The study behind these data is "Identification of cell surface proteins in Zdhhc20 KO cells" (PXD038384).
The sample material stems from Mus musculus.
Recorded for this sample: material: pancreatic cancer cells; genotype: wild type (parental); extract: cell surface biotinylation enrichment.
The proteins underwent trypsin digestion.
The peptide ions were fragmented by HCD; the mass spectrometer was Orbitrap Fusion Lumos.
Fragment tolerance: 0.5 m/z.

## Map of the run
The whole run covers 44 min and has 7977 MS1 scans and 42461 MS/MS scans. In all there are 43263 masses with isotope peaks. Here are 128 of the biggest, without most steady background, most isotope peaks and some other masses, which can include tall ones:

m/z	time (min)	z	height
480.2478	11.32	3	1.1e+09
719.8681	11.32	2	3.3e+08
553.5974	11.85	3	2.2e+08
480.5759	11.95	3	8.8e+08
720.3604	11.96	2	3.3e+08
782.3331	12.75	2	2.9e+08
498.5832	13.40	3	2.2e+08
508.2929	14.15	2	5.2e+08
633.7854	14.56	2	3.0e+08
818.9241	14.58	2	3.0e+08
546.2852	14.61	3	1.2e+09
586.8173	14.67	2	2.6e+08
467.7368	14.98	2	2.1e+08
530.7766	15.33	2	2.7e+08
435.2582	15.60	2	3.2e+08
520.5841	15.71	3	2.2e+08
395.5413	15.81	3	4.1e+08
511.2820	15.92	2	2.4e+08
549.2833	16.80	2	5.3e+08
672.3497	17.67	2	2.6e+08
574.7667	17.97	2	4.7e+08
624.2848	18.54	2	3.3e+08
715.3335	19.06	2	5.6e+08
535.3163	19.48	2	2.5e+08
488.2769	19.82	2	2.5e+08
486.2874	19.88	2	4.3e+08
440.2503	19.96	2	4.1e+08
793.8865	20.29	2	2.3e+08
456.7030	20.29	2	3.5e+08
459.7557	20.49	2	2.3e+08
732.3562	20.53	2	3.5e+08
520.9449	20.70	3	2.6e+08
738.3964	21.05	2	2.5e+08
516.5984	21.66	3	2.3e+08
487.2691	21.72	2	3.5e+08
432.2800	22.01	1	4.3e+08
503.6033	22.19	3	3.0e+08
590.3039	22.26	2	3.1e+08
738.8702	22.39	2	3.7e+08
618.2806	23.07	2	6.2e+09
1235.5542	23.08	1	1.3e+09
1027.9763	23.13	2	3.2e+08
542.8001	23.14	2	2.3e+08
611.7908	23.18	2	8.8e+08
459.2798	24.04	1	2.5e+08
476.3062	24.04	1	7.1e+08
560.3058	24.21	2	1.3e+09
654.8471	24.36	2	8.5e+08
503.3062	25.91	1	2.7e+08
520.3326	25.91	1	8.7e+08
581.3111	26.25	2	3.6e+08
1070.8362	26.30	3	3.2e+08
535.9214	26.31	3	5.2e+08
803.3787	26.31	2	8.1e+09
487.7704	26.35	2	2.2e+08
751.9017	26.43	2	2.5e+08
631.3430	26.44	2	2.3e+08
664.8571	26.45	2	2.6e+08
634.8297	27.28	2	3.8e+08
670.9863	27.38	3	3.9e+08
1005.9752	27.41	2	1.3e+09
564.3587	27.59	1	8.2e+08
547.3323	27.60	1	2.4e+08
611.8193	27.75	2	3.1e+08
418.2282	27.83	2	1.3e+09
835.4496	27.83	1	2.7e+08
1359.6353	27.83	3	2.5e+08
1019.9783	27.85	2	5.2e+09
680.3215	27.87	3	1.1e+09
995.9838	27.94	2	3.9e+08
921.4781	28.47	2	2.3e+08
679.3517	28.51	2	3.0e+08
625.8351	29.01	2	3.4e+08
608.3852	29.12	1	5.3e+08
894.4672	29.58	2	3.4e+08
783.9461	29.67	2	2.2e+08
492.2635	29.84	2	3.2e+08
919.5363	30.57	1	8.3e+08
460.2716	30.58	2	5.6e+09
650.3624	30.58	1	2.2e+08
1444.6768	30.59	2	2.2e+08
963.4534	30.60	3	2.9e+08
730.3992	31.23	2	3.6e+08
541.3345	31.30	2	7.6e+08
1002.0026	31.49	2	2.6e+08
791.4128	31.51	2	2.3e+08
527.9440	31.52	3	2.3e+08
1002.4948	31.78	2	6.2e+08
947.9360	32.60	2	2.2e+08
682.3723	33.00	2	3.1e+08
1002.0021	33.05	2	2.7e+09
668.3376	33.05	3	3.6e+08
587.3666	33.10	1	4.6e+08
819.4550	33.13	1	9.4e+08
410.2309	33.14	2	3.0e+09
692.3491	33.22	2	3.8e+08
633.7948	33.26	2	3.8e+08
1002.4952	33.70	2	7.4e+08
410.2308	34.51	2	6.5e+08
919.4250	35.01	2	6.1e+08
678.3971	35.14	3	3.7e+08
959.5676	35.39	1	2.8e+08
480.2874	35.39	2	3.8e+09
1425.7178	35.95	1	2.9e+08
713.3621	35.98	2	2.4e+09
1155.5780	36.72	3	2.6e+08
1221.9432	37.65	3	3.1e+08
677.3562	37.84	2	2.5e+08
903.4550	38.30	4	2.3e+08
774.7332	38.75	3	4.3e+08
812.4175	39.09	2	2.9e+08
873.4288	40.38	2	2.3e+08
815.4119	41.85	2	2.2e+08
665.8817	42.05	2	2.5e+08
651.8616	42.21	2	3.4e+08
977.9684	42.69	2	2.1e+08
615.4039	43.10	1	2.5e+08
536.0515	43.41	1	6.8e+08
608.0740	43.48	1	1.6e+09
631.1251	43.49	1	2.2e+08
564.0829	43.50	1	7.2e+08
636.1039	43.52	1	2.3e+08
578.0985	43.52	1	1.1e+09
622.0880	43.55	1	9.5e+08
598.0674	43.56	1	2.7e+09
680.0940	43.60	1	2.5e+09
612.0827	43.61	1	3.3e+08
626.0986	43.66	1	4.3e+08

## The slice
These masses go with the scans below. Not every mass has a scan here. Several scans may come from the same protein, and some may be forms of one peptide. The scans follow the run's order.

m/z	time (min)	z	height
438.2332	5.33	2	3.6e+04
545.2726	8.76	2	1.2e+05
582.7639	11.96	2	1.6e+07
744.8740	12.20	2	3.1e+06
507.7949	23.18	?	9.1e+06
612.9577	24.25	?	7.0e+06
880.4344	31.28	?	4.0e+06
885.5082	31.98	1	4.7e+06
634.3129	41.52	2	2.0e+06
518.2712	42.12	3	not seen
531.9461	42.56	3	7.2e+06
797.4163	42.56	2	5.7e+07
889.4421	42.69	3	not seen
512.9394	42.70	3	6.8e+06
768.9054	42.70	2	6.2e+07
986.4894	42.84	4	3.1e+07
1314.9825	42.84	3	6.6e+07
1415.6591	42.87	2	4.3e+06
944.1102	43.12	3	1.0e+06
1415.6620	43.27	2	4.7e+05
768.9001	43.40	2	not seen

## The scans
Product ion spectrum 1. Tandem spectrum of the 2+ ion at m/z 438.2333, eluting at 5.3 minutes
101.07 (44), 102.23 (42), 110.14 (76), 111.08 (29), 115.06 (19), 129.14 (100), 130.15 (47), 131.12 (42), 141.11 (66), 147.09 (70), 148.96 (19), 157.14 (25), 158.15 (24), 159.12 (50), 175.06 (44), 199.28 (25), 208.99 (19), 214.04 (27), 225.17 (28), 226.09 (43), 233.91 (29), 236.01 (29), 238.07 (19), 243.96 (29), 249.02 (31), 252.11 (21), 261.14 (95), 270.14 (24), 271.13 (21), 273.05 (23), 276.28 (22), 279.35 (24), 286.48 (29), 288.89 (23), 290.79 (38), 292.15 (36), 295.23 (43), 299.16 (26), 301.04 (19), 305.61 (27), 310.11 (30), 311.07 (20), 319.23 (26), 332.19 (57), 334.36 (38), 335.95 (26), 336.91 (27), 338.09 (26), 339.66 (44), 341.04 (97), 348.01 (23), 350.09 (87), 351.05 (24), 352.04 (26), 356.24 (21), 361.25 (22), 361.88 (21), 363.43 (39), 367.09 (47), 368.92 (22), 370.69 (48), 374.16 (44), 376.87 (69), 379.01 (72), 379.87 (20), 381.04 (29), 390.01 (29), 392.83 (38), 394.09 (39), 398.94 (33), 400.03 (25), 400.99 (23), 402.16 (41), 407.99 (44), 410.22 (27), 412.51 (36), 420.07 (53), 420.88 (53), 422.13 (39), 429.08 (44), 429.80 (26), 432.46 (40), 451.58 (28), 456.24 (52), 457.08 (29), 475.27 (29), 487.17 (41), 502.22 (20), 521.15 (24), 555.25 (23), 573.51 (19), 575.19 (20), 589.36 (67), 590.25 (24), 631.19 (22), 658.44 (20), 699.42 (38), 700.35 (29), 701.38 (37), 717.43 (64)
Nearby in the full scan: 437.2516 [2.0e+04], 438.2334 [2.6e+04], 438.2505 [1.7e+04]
Plausible peptides: {"ERGLGSEK": "70%", "other": "30%"}
Source protein: Nucleoporin 205 (Nup205, B9EJ54), if the peptide is right
Peaks accounted for: 147.09 y1; 276.28 y2; 420.07 y4; 429.08 precursor-H2O(2+); 456.24 b4

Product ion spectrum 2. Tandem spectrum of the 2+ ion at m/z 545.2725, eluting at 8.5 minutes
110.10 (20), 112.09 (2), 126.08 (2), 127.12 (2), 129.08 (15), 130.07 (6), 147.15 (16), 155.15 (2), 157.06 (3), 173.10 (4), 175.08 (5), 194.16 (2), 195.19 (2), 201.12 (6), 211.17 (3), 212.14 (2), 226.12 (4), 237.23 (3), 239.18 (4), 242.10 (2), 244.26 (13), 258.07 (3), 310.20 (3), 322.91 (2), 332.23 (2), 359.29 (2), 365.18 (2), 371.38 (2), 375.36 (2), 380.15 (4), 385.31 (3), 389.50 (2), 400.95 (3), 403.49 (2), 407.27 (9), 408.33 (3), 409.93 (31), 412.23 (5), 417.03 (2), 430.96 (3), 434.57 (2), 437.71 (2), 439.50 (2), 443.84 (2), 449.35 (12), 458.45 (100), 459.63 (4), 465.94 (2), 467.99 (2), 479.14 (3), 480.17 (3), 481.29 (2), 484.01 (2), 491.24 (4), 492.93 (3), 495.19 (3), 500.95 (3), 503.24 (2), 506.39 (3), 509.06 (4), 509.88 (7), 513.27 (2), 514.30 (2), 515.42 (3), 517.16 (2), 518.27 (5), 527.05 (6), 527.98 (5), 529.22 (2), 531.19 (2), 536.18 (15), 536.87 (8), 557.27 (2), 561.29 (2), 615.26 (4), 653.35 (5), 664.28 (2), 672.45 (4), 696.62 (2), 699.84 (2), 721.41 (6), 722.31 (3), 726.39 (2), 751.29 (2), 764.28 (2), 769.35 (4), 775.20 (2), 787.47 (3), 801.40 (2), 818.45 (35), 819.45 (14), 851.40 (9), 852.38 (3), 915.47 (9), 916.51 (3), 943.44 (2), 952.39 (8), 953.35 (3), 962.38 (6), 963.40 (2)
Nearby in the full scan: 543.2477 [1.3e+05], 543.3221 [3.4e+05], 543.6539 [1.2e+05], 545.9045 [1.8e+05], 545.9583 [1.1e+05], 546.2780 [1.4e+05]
Plausible peptides: {"ACPPGKEPYK": "99%"}
Source protein: Mesothelin (Msln, Q61468)
Peaks accounted for: 129.08 y1-H2O; 147.15 y1; 157.06 b2-H2O; 175.08 b2; 244.26 a3; 310.20 y2; 407.27 y3; 409.93 y7(2+); 449.35 y8-H2O(2+); 458.45 y8(2+); 518.27 y4-H2O; 721.41 y6; 722.31 y6 isotope; 801.40 y7-NH3; 818.45 y7; 819.45 y7 isotope; 915.47 y8; 916.51 y8 isotope; 943.44 b9

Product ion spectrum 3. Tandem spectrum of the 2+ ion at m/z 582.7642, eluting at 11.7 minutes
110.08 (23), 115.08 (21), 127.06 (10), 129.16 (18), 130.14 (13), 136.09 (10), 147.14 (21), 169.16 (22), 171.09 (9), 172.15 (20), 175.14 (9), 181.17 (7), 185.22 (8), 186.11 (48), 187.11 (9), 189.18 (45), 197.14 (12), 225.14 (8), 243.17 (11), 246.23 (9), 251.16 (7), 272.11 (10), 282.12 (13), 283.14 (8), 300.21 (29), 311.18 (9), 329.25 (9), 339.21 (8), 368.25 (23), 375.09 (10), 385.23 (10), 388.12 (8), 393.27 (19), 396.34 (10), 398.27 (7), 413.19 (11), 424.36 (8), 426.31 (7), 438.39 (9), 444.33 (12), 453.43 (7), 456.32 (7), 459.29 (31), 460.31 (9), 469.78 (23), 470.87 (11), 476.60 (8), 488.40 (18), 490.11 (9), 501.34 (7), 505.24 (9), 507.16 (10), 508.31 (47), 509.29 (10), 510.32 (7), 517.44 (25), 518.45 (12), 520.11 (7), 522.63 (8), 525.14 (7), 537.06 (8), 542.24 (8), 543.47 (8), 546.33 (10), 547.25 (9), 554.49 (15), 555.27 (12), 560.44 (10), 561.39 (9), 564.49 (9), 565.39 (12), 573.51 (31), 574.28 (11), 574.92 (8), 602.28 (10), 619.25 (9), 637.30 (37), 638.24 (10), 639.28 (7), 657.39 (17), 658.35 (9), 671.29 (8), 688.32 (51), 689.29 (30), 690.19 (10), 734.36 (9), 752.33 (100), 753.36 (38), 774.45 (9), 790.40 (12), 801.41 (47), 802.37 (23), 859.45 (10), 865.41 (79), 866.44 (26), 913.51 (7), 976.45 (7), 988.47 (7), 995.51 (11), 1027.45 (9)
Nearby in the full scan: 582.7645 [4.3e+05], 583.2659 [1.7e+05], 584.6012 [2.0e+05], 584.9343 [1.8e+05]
Plausible peptides: {"GGGQLDEDM(+15.99)VK": "99%"}
Source protein: Mesothelin (Msln, Q61468)
Peaks accounted for: 115.08 b2; 129.16 y1-H2O; 147.14 y1; 172.15 b3; 246.23 y2; 272.11 a4; 282.12 b4-H2O; 300.21 b4; 393.27 y3; 413.19 b5; 424.36 y7-H2O(2+); 508.31 y4; 509.29 y4 isotope; 554.49 y10(2+); 573.51 precursor-H2O(2+); 619.25 y5-H2O; 637.30 y5; 638.24 y5 isotope; 657.39 b7; 658.35 b7 isotope; 734.36 y6-H2O; 752.33 y6; 753.36 y6 isotope; 865.41 y7; 866.44 y7 isotope; 976.45 y8-NH3

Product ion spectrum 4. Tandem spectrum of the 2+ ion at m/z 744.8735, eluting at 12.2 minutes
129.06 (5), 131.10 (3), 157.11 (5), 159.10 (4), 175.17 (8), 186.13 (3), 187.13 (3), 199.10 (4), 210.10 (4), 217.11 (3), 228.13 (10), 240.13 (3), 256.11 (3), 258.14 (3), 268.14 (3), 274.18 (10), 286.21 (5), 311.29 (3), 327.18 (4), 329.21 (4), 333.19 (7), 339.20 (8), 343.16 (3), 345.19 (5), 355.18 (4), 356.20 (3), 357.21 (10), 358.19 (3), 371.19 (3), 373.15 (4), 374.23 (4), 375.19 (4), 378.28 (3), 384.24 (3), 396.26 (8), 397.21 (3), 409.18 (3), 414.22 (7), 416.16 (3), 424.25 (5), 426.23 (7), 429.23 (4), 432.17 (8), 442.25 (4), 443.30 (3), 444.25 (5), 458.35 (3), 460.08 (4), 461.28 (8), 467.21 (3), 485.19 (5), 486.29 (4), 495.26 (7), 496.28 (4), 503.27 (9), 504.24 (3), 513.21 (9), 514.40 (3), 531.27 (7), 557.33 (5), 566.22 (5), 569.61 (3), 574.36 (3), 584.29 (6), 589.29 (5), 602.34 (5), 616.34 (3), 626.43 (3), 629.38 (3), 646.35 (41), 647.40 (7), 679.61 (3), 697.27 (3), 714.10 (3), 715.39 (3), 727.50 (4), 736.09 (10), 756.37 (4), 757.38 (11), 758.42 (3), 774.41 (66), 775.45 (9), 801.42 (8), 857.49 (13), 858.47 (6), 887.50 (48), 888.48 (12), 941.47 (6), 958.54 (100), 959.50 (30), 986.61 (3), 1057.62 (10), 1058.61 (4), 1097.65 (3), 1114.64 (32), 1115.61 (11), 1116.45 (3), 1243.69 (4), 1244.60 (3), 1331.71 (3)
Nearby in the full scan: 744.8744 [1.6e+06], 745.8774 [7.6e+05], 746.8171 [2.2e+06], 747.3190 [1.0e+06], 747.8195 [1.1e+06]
Plausible peptides: {"ASSEGVAIQGQQGTR": "99%"}
Source protein: Nucleoporin 205 (Nup205, B9EJ54)
Peaks accounted for: 131.10 a2; 157.11 y1-H2O; 159.10 b2; 175.17 y1; 228.13 b3-H2O; 258.14 y2-H2O; 333.19 y3; 357.21 b4-H2O; 358.19 b4-H2O isotope; 375.19 b4; 414.22 b5-H2O; 432.17 b5; 461.28 y4; 503.27 a6; 513.21 b6-H2O; 514.40 b6-H2O isotope; 531.27 b6; 574.36 a7; 584.29 b7-H2O; 589.29 y5; 602.34 b7; 629.38 y6-NH3; 646.35 y6; 647.40 y6 isotope; 715.39 b8; 736.09 precursor-H2O(2+); 756.37 y7-H2O; 757.38 y7-NH3; 758.42 y7-NH3 isotope; 774.41 y7; 775.45 y7 isotope; 887.50 y8; 888.48 y8 isotope; 941.47 y9-NH3; 958.54 y9; 959.50 y9 isotope; 1057.62 y10; 1058.61 y10 isotope; 1097.65 y11-NH3; 1114.64 y11; 1115.61 y11 isotope; 1243.69 y12; 1244.60 y12 isotope

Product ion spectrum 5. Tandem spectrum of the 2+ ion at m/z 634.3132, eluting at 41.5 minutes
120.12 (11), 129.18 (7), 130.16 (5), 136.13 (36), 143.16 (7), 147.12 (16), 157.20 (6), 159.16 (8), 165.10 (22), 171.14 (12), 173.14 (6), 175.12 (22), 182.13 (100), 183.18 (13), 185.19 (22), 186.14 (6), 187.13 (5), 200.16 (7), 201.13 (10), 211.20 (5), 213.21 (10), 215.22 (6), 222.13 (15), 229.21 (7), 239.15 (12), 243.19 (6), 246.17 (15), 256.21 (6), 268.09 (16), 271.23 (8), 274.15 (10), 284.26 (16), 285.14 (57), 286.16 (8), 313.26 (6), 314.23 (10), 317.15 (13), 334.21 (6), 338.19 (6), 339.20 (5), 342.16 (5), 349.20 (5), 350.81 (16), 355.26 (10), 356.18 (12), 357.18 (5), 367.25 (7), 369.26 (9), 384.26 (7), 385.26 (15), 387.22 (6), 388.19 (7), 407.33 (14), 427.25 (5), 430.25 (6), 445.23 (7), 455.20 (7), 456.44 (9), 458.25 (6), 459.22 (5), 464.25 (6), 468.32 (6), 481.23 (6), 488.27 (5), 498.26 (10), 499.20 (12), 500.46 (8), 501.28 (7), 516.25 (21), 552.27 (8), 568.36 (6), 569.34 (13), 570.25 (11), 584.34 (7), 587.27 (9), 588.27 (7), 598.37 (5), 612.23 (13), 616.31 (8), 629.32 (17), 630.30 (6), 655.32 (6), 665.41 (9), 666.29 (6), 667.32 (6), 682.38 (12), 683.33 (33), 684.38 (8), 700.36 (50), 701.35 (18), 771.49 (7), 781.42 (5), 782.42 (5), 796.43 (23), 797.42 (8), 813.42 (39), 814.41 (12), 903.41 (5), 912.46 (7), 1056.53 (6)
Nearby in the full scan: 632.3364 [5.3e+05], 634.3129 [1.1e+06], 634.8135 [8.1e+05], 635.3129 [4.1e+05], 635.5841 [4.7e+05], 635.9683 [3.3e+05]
Plausible peptides: {"MNAQAIALVACY": "99%"}
Source protein: Mesothelin (Msln, Q61468)
Peaks accounted for: 136.13 imm. Y; 165.10 y1-NH3; 182.13 y1; 229.21 b2-NH3; 246.17 b2; 268.09 y2-NH3; 285.14 y2; 317.15 b3; 338.19 y3-H2O; 356.18 y3; 427.25 b4-H2O; 445.23 b4; 455.20 y4; 488.27 a5; 498.26 b5-H2O; 499.20 b5-NH3; 516.25 b5; 568.36 y5; 612.23 b6-NH3; 629.32 b6; 630.30 b6 isotope; 682.38 b7-H2O; 683.33 b7-NH3; 684.38 b7-NH3 isotope; 700.36 b7; 701.35 b7 isotope; 796.43 b8-NH3; 797.42 b8-NH3 isotope; 813.42 b8; 814.41 b8 isotope; 912.46 b9

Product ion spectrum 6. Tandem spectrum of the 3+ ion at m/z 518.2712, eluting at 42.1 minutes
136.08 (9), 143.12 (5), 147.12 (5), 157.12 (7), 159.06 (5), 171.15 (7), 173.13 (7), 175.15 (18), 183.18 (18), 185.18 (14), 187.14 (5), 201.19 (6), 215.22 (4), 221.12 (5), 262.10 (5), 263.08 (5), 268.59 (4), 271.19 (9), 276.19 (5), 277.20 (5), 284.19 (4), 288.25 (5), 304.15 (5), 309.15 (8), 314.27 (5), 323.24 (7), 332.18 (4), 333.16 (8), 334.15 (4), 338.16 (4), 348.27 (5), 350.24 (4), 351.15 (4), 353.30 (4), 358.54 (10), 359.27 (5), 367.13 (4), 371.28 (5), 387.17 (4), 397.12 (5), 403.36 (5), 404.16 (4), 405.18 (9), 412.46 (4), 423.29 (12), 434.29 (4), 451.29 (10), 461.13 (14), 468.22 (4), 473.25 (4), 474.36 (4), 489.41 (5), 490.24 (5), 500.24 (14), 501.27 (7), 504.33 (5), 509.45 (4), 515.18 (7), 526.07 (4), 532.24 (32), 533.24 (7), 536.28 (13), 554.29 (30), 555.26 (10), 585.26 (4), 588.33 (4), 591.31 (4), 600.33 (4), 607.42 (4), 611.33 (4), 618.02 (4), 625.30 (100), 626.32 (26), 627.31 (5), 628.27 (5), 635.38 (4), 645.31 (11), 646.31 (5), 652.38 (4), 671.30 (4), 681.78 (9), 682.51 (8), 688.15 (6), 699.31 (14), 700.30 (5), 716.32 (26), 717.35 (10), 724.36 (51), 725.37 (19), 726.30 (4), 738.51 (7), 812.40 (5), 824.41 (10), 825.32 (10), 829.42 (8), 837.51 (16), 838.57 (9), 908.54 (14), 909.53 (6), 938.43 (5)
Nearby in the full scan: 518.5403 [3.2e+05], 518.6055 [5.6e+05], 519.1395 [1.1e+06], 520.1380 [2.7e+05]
Plausible peptides: {"M(+15.99)NAQAIALVACYLR": "99%"}
Source protein: Mesothelin (Msln, Q61468)
Peaks accounted for: 136.08 imm. Y; 175.15 y1; 262.10 b2; 271.19 y2-NH3; 288.25 y2; 333.16 b3; 434.29 y3-NH3; 451.29 y3; 461.13 b4; 500.24 b10(2+); 515.18 b5-NH3; 532.24 b5; 533.24 b5 isotope; 536.28 y4-H2O; 554.29 y4; 555.26 y4 isotope; 625.30 y5; 626.32 y5 isotope; 645.31 b6; 699.31 b7-NH3; 700.30 b7-NH3 isotope; 716.32 b7; 717.35 b7 isotope; 724.36 y6; 725.37 y6 isotope; 829.42 b8; 837.51 y7; 838.57 y7 isotope; 908.54 y8; 909.53 y8 isotope

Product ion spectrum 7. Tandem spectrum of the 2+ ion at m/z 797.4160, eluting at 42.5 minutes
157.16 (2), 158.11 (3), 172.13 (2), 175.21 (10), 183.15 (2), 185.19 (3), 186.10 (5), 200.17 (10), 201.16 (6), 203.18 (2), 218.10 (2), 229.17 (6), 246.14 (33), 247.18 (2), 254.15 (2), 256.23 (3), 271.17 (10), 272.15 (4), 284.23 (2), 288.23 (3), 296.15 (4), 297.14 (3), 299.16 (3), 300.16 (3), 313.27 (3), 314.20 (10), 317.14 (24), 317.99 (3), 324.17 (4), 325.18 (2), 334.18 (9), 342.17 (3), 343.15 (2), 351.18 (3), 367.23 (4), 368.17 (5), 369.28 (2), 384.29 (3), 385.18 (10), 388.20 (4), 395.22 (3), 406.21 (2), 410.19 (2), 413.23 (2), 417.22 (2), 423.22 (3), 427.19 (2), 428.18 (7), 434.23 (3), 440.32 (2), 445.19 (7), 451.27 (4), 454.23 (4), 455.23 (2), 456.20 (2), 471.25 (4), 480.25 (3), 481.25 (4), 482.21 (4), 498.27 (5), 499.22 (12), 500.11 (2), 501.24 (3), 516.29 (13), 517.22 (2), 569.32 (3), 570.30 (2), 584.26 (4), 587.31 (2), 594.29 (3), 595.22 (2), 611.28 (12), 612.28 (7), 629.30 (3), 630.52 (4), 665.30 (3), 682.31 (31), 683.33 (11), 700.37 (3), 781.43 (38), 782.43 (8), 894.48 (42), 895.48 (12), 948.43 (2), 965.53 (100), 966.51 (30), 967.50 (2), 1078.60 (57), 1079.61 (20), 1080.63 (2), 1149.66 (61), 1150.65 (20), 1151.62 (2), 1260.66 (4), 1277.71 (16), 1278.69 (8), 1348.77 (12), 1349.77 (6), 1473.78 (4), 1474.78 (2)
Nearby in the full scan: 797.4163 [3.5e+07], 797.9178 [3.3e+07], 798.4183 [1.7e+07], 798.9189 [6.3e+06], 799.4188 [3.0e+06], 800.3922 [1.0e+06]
Relative to scan 5, the neutral mass is about 326.21 Da heavier. Recurring here: that scan's b2, b3, b4, b5, b6 and b7. Moved by the same mass: scan 5's y3 to 682.31 (y6 here), y4 to 781.43 (y7 here), y5 to 894.48 (y8 here).
Plausible peptides: {"MNAQAIALVACYLRG": "99%"}
Source protein: Mesothelin (Msln, Q61468)
Peaks accounted for: 218.10 a2; 229.17 b2-NH3; 246.14 b2; 299.16 b3-H2O; 317.14 b3; 417.22 a4; 427.19 b4-H2O; 428.18 b4-NH3; 445.19 b4; 498.27 b5-H2O; 499.22 b5-NH3; 500.11 b5-NH3 isotope; 516.29 b5; 517.22 b5 isotope; 594.29 y5-NH3; 611.28 y5 or b6-H2O; 629.30 b6; 665.30 y6-NH3; 682.31 y6; 700.37 b7; 781.43 y7; 782.43 y7 isotope; 894.48 y8; 965.53 y9; 966.51 y9 isotope; 1078.60 y10; 1079.61 y10 isotope; 1149.66 y11; 1150.65 y11 isotope; 1260.66 y12-NH3; 1277.71 y12; 1278.69 y12 isotope; 1348.77 y13; 1349.77 y13 isotope

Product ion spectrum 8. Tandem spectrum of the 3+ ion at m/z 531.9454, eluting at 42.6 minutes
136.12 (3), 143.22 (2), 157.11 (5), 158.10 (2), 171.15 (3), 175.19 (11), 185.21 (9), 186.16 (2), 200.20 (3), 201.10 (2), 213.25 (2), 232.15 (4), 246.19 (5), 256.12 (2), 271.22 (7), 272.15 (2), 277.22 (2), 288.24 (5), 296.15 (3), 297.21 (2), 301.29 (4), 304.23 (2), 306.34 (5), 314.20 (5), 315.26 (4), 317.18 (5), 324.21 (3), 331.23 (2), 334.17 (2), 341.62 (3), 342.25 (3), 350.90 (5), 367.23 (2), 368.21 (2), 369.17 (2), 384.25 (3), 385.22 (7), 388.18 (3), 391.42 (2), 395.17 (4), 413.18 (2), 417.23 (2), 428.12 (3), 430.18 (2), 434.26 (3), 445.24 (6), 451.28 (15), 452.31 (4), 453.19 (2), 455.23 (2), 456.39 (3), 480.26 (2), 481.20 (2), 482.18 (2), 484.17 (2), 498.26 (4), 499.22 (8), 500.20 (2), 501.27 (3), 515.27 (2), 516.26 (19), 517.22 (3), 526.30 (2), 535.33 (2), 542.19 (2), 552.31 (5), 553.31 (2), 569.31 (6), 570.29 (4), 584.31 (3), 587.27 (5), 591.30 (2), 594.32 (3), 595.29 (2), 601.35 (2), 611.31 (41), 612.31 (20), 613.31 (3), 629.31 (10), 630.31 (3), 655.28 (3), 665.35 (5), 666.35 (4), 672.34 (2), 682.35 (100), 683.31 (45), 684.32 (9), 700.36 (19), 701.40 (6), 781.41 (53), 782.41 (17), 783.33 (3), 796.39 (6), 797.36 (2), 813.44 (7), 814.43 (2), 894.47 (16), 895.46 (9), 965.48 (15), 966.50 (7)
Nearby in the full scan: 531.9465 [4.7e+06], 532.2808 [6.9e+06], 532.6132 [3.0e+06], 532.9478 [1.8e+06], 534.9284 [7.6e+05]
Same neutral mass as scan 7, in a different charge state and at about the same time. Shared peaks include scan 7's b4, b5, b6, b7, y6, y7, y8 and y9.
Plausible peptides: {"MNAQAIALVACYLRG": "99%"}
Source protein: Mesothelin (Msln, Q61468)
Peaks accounted for: 136.12 imm. Y; 232.15 y2; 246.19 b2; 317.18 b3; 445.24 b4; 498.26 b5-H2O; 499.22 b5-NH3; 500.20 b5-NH3 isotope; 516.26 b5; 517.22 b5 isotope; 594.32 y5-NH3; 611.31 y5; 629.31 b6; 630.31 b6 isotope; 665.35 y6-NH3; 682.35 y6; 683.31 y6 isotope; 700.36 b7; 701.40 b7 isotope; 781.41 y7; 782.41 y7 isotope; 813.44 b8; 814.43 b8 isotope; 894.47 y8; 895.46 y8 isotope; 965.48 y9

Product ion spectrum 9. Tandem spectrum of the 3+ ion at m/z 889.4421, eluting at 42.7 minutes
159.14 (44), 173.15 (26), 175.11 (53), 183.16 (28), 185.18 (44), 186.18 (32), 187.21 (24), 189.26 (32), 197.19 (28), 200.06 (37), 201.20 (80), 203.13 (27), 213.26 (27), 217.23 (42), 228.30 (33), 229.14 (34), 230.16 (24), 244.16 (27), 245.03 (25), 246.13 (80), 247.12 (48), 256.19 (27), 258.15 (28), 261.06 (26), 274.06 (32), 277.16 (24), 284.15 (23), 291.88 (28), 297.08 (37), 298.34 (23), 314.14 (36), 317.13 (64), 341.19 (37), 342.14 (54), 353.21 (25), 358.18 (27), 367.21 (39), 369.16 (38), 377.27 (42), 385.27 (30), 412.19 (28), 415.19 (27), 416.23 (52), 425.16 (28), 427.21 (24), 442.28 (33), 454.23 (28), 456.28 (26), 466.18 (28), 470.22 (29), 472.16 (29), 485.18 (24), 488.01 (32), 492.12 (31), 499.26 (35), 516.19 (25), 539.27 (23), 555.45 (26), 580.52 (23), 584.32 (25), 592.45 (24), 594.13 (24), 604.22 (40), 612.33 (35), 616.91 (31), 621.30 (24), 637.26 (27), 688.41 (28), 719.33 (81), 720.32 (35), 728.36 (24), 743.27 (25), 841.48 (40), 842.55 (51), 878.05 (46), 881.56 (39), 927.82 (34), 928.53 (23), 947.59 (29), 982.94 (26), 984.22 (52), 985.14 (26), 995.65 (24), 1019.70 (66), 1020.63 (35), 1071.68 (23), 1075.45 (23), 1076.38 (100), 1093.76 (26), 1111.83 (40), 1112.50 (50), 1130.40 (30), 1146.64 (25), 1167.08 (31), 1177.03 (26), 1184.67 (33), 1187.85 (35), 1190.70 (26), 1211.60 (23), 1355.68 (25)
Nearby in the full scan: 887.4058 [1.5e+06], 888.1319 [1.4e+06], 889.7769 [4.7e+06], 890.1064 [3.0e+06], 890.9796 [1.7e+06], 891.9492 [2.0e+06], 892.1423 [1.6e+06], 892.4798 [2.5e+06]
Plausible peptides: {"MNAQAIALVACYLRGGGQLDEDMVK": "99%"}
Source protein: Mesothelin (Msln, Q61468)
Peaks accounted for: 189.26 y3(2+); 246.13 y2 or b2; 317.13 b3; 377.27 y3; 427.21 b4-H2O; 492.12 y4; 516.19 b5; 621.30 y5; 842.55 y15(2+); 878.05 y16(2+); 927.82 y17(2+); 984.22 y18(2+); 1019.70 y19(2+); 1076.38 y20(2+); 1111.83 y21(2+)

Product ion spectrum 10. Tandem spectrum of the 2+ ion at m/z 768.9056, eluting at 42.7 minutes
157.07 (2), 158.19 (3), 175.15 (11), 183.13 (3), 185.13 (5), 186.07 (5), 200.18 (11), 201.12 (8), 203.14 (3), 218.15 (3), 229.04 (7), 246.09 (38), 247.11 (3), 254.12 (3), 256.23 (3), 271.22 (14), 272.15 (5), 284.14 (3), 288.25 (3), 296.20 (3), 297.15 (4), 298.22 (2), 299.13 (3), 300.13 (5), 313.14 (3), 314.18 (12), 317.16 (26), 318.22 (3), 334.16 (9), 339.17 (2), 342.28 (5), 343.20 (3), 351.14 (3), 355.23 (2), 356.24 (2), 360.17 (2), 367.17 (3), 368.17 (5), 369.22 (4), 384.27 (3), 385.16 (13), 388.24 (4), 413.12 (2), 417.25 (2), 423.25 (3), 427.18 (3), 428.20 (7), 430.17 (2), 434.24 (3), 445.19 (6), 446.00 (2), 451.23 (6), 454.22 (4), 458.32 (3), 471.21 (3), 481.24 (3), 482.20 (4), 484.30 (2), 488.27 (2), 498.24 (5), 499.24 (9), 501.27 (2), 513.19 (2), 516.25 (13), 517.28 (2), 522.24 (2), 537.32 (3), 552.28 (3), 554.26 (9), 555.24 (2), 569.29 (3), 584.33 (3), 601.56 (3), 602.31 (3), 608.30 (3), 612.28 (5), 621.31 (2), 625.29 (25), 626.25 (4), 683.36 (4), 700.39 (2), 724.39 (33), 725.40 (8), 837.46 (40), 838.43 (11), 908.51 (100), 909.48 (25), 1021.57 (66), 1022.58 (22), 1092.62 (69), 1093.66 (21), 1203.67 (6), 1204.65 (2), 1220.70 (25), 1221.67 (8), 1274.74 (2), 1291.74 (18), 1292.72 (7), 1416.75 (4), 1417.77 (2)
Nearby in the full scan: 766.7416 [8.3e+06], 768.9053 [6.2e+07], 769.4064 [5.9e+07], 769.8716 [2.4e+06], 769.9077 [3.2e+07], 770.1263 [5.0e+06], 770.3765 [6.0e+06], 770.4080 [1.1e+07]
Against scan 6, this peptide measures about 16.00 Da lighter. The peaks in common include scan 6's y1, y2, y3, y4, y5, y6, y7 and y8. Moved by the same mass: that scan's b2 to 246.09, b3 to 317.16, b4 to 445.19, b5 to 516.25, b7 to 700.39.
Plausible peptides: {"MNAQAIALVACYLR": "99%"}
Source protein: Mesothelin (Msln, Q61468)
Peaks accounted for: 157.07 y1-H2O; 158.19 y1-NH3; 175.15 y1; 218.15 a2; 229.04 b2-NH3; 246.09 b2; 271.22 y2-NH3; 288.25 y2; 299.13 b3-H2O; 300.13 b3-NH3; 317.16 b3; 417.25 a4; 427.18 b4-H2O; 428.20 b4-NH3; 434.24 y3-NH3; 445.19 b4; 446.00 b4 isotope; 451.23 y3; 488.27 a5; 498.24 b5-H2O; 499.24 b5-NH3; 516.25 b5; 517.28 b5 isotope; 537.32 y4-NH3; 554.26 y4; 555.24 y4 isotope; 608.30 y5-NH3; 612.28 b6-NH3; 625.29 y5; 626.25 y5 isotope; 683.36 b7-NH3; 700.39 b7; 724.39 y6; 725.40 y6 isotope; 837.46 y7; 838.43 y7 isotope; 908.51 y8; 909.48 y8 isotope; 1021.57 y9; 1022.58 y9 isotope; 1092.62 y10; 1093.66 y10 isotope; 1203.67 y11-NH3; 1204.65 y11-NH3 isotope; 1220.70 y11; 1221.67 y11 isotope; 1274.74 y12-NH3; 1291.74 y12; 1292.72 y12 isotope

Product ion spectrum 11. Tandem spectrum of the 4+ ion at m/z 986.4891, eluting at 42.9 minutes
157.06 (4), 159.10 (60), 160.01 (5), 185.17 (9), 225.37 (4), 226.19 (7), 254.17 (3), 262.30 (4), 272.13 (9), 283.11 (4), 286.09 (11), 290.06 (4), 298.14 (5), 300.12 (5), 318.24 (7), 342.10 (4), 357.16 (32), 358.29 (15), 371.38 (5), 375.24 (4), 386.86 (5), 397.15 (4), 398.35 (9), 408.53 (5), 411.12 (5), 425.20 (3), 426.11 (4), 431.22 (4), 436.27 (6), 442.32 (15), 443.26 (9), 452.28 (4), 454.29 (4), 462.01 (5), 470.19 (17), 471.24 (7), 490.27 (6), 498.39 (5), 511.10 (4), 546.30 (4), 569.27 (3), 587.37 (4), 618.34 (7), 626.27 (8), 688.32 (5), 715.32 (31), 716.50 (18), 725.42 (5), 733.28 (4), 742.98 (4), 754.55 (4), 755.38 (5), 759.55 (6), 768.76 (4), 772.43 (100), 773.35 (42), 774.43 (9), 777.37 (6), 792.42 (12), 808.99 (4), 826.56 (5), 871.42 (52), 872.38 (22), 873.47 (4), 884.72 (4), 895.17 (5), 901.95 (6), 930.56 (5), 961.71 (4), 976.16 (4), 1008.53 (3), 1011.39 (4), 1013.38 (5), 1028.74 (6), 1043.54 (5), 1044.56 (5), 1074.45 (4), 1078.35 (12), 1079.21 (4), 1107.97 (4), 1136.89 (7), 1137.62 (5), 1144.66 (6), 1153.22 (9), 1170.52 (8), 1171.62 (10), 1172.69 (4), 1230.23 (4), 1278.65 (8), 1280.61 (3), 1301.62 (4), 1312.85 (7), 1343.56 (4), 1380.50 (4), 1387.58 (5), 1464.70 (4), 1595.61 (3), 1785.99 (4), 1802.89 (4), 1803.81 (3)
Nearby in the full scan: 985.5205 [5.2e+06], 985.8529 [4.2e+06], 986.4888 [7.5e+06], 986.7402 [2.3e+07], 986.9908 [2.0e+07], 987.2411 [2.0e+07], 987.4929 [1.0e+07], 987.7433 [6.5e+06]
Plausible peptides: {"ALGDIPLSYLCDFSPQDLHSVPSSVMWLVGPQDLDK": "90%"}
Source protein: Mesothelin (Msln, Q61468)
Peaks accounted for: 157.06 a2; 159.10 imm. W; 185.17 b2; 357.16 b4; 375.24 y3; 436.27 y8(2+); 442.32 a5; 452.28 b5-H2O; 470.19 b5; 471.24 b5 isotope; 490.27 y4; 618.34 y5; 715.32 y6; 716.50 y6 isotope; 772.43 y7; 773.35 y7 isotope; 871.42 y8; 872.38 y8 isotope; 930.56 b9; 1078.35 b20-H2O(2+) or b20-NH3(2+); 1170.52 y10; 1301.62 y11

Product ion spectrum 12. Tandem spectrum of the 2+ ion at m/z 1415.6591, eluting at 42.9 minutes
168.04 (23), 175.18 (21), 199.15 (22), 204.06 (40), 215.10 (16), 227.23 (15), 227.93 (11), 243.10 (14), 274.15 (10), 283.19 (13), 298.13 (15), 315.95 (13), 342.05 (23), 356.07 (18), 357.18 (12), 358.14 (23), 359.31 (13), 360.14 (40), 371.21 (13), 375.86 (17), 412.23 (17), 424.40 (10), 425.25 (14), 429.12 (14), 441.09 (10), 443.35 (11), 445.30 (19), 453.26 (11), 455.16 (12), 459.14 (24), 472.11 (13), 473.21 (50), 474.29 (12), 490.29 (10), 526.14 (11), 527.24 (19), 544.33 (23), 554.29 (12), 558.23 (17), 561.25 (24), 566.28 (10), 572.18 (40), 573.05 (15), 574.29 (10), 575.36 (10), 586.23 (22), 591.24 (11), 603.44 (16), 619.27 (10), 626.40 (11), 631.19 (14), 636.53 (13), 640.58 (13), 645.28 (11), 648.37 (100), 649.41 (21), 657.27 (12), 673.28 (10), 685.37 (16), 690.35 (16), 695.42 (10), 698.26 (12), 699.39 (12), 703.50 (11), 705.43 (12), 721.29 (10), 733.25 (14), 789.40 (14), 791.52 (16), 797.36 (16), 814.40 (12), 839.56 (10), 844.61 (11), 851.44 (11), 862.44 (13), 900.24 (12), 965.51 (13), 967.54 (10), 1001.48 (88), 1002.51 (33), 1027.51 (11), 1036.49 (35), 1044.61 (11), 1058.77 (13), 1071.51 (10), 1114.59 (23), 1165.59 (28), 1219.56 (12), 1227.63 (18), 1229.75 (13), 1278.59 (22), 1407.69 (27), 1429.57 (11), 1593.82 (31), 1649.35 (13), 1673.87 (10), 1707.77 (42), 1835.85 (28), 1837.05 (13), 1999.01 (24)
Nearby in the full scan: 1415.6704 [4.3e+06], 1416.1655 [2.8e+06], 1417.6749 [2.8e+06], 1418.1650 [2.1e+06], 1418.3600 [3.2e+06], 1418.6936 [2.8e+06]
Plausible peptides: {"VDEDLIFYQNWELEACVDGTMLAR": "99%"}
Source protein: Mesothelin (Msln, Q61468)
Peaks accounted for: 175.18 y1; 215.10 b2; 441.09 b4-H2O; 459.14 b4; 473.21 y4-NH3; 474.29 y4-NH3 isotope; 490.29 y4; 544.33 a5; 554.29 b5-H2O; 572.18 b5; 573.05 b5 isotope; 591.24 y5; 648.37 y6; 649.41 y6 isotope; 657.27 a6; 685.37 b6; 797.36 y14(2+); 814.40 b7-H2O; 862.44 y8; 965.51 y9; 967.54 a8; 1036.49 y10; 1165.59 y11; 1219.56 b10-H2O; 1278.59 y12; 1407.69 y13; 1593.82 y14; 1707.77 y15; 1835.85 y16; 1999.01 y17

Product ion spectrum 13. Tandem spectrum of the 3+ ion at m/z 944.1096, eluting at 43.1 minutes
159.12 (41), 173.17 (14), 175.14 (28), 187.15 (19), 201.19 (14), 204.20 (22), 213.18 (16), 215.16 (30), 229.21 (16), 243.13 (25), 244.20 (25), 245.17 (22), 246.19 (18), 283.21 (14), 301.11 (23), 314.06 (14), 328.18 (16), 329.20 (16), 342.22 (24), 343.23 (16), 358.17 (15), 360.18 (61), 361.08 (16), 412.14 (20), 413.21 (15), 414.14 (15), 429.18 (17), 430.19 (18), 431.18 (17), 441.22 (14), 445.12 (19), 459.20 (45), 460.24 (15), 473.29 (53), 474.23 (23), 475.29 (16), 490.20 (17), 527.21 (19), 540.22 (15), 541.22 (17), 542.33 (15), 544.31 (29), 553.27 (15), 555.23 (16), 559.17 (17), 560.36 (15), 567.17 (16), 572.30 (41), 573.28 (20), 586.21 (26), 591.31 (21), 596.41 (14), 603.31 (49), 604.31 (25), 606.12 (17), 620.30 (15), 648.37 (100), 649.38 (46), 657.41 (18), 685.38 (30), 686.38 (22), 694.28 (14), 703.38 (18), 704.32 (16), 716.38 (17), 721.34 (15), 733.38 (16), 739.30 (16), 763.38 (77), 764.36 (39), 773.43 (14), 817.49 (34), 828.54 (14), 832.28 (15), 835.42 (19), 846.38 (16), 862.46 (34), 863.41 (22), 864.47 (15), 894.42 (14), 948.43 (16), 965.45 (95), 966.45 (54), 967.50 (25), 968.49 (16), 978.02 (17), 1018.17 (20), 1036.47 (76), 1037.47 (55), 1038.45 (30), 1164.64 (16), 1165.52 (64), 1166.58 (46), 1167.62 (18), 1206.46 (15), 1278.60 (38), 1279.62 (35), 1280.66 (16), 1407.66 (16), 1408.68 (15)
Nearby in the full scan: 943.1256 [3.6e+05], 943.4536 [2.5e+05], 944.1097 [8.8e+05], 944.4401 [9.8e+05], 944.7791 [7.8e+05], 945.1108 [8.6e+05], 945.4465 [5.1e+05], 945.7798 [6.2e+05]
The same neutral mass as scan 12, in a different charge state and at about the same time. The peaks in common include that scan's y5, y6, y8, y9, y10, y11, y12 and y13.
Plausible peptides: {"VDEDLIFYQNWELEACVDGTMLAR": "99%"}
Source protein: Mesothelin (Msln, Q61468)
Peaks accounted for: 159.12 imm. W; 175.14 y1; 187.15 a2; 215.16 b2; 246.19 y2; 342.22 y3-NH3; 441.22 b4-H2O; 459.20 b4; 460.24 b4 isotope; 473.29 y4-NH3; 474.23 y4-NH3 isotope; 490.20 y4; 544.31 a5; 572.30 b5; 573.28 b5 isotope; 591.31 y5; 648.37 y6; 649.38 y6 isotope; 657.41 a6; 685.38 b6; 763.38 y7; 764.36 y7 isotope; 862.46 y8; 863.41 y8 isotope; 948.43 y9-NH3; 965.45 y9; 966.45 y9 isotope; 1036.47 y10; 1037.47 y10 isotope; 1165.52 y11; 1166.58 y11 isotope; 1278.60 y12; 1279.62 y12 isotope; 1407.66 y13; 1408.68 y13 isotope

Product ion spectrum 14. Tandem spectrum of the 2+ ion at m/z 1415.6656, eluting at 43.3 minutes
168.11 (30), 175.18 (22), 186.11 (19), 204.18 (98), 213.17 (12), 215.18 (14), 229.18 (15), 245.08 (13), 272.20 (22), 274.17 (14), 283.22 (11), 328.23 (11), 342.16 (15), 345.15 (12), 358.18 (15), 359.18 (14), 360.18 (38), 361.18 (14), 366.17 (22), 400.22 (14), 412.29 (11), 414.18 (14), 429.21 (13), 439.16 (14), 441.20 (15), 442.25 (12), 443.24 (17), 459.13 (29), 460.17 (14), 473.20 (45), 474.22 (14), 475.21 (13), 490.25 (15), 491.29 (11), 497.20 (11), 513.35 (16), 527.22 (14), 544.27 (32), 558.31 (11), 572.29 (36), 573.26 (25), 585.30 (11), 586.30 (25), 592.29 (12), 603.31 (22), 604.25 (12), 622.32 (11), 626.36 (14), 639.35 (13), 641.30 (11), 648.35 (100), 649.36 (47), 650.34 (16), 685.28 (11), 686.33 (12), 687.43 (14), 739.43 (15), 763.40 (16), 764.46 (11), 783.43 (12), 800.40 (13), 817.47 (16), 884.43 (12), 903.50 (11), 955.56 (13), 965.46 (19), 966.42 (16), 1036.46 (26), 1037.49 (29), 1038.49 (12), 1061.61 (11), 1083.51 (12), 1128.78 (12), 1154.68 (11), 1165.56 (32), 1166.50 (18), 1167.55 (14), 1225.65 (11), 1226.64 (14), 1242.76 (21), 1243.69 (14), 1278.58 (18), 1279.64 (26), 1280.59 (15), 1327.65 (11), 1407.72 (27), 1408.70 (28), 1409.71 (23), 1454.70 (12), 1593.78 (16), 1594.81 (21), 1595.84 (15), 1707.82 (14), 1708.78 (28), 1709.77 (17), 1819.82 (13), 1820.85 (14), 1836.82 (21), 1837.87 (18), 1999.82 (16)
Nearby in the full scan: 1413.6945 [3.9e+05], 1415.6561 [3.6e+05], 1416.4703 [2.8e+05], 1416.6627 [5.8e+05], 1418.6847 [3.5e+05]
Same neutral mass as scan 13, in a different charge state and at about the same time. The peaks in common include that scan's y4, y6, y7, y9, y10, y11, y12 and y13.
Plausible peptides: {"VDEDLIFYQNWELEACVDGTMLAR": "90%"}
Source protein: Mesothelin (Msln, Q61468)
Peaks accounted for: 175.18 y1; 215.18 b2; 229.18 y2-NH3; 441.20 b4-H2O; 459.13 b4; 473.20 y4-NH3; 474.22 y4-NH3 isotope; 490.25 y4; 544.27 a5; 572.29 b5; 648.35 y6; 649.36 y6 isotope; 685.28 b6; 763.40 y7; 764.46 y7 isotope; 965.46 y9; 1036.46 y10; 1165.56 y11; 1166.50 y11 isotope; 1278.58 y12; 1407.72 y13; 1408.70 y13 isotope; 1593.78 y14; 1707.82 y15

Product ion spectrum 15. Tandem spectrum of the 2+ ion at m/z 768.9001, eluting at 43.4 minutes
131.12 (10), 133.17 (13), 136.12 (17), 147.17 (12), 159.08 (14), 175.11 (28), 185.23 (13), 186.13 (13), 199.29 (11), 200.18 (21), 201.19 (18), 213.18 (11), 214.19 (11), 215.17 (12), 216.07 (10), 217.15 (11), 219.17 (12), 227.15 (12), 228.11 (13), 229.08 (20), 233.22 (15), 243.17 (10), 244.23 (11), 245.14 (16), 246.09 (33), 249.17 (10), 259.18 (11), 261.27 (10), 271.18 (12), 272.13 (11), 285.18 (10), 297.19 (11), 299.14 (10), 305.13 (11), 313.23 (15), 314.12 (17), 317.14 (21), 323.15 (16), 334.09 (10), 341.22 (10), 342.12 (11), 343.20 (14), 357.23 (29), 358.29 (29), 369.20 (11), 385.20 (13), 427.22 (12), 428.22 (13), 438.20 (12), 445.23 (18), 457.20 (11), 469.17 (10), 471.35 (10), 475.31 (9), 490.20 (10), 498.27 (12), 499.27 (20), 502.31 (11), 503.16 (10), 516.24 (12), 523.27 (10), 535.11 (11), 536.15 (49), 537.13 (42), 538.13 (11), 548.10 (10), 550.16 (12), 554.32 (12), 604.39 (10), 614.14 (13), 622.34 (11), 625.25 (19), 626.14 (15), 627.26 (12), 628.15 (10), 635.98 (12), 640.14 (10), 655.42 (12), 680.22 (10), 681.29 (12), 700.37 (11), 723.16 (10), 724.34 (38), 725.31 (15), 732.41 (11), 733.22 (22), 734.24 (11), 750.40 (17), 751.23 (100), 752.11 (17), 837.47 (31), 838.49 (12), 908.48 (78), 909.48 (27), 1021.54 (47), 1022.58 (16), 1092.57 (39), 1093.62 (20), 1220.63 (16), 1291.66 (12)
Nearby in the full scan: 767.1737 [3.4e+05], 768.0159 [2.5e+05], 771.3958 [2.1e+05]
The same precursor as scan 10. Recurring here: that scan's y5, y6, y7, y8, y9, y10, y11 and y12.
Plausible peptides: {"MNAQAIALVACYLR": "90%"}
Source protein: Mesothelin (Msln, Q61468)
Peaks accounted for: 136.12 imm. Y; 175.11 y1; 228.11 b2-H2O; 229.08 b2-NH3; 246.09 b2; 271.18 y2-NH3; 299.14 b3-H2O; 317.14 b3; 427.22 b4-H2O; 428.22 b4-NH3; 445.23 b4; 498.27 b5-H2O; 499.27 b5-NH3; 516.24 b5; 536.15 y4-H2O; 554.32 y4; 625.25 y5; 700.37 b7; 724.34 y6; 725.31 y6 isotope; 837.47 y7; 838.49 y7 isotope; 908.48 y8; 909.48 y8 isotope; 1021.54 y9; 1022.58 y9 isotope; 1092.57 y10; 1093.62 y10 isotope; 1220.63 y11; 1291.66 y12

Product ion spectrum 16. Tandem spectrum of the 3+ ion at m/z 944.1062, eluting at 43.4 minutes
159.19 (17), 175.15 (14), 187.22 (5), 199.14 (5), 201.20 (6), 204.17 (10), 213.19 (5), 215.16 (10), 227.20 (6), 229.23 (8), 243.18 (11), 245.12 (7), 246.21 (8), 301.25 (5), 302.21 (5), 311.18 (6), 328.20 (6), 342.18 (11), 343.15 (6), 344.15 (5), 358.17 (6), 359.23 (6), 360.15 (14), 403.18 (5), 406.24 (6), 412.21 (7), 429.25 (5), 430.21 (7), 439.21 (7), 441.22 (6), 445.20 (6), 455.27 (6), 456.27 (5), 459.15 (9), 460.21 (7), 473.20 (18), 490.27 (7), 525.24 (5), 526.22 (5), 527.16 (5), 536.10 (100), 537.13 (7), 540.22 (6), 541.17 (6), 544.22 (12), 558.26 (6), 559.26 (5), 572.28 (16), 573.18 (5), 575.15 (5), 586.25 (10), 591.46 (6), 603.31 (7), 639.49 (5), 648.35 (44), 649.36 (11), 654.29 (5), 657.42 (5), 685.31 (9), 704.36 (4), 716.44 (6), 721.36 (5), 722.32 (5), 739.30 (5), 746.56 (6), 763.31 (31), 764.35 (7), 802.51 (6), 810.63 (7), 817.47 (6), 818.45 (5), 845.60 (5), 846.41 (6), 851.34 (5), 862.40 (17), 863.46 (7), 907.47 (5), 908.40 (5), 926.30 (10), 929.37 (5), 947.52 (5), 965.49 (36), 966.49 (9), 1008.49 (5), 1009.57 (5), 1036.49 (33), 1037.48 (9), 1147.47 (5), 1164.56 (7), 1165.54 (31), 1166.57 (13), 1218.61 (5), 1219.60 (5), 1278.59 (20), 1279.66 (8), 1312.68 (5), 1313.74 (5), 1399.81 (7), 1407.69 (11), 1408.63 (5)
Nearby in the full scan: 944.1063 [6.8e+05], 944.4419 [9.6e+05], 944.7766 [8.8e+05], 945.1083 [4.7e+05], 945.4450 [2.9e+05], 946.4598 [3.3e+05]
Same neutral mass as scan 12, at another charge. Shared peaks include that scan's y5, y6, y8, y9, y10, y11, y12 and y13.
Plausible peptides: {"VDEDLIFYQNWELEACVDGTMLAR": "99%"}
Source protein: Mesothelin (Msln, Q61468)
Peaks accounted for: 159.19 imm. W; 175.15 y1; 215.16 b2; 246.21 y2; 342.18 y3-NH3; 459.15 b4; 473.20 y4-NH3; 490.27 y4; 544.22 a5; 572.28 b5; 573.18 b5 isotope; 591.46 y5; 648.35 y6; 649.36 y6 isotope; 685.31 b6; 704.36 y13(2+); 763.31 y7; 764.35 y7 isotope; 862.40 y8; 863.46 y8 isotope; 965.49 y9; 966.49 y9 isotope; 1036.49 y10; 1037.48 y10 isotope; 1165.54 y11; 1166.57 y11 isotope; 1219.60 b10-H2O; 1278.59 y12; 1279.66 y12 isotope; 1407.69 y13; 1408.63 y13 isotope

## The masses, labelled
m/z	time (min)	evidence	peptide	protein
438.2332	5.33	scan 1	ERGLGSEK (uncertain)	Nup205, if the peptide is right
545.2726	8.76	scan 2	ACPPGKEPYK	Msln
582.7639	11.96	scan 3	GGGQLDEDM(+15.99)VK	Msln
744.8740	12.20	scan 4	ASSEGVAIQGQQGTR	Nup205
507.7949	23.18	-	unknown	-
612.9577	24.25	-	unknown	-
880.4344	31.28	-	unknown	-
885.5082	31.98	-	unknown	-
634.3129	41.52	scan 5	MNAQAIALVACY	Msln
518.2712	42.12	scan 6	M(+15.99)NAQAIALVACYLR	Msln
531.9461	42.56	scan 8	MNAQAIALVACYLRG	Msln
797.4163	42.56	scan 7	MNAQAIALVACYLRG	Msln
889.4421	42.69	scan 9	MNAQAIALVACYLRGGGQLDEDMVK	Msln
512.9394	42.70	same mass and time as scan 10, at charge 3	MNAQAIALVACYLR	Msln
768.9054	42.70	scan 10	MNAQAIALVACYLR	Msln
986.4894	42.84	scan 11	ALGDIPLSYLCDFSPQDLHSVPSSVMWLVGPQDLDK	Msln
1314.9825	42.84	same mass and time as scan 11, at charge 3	ALGDIPLSYLCDFSPQDLHSVPSSVMWLVGPQDLDK	Msln
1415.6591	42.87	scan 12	VDEDLIFYQNWELEACVDGTMLAR	Msln
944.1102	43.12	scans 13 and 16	VDEDLIFYQNWELEACVDGTMLAR	Msln
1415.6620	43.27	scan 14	VDEDLIFYQNWELEACVDGTMLAR	Msln
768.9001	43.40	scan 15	MNAQAIALVACYLR	Msln

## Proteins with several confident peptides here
- Scans 2, 3, 5, 6, 7, 8, 9, 10, 11, 12, 13, 14, 15 and 16: 8 peptides of Mesothelin (Msln, Q61468). These scans cover residues 303-336 and 409-469 of its 625 residues.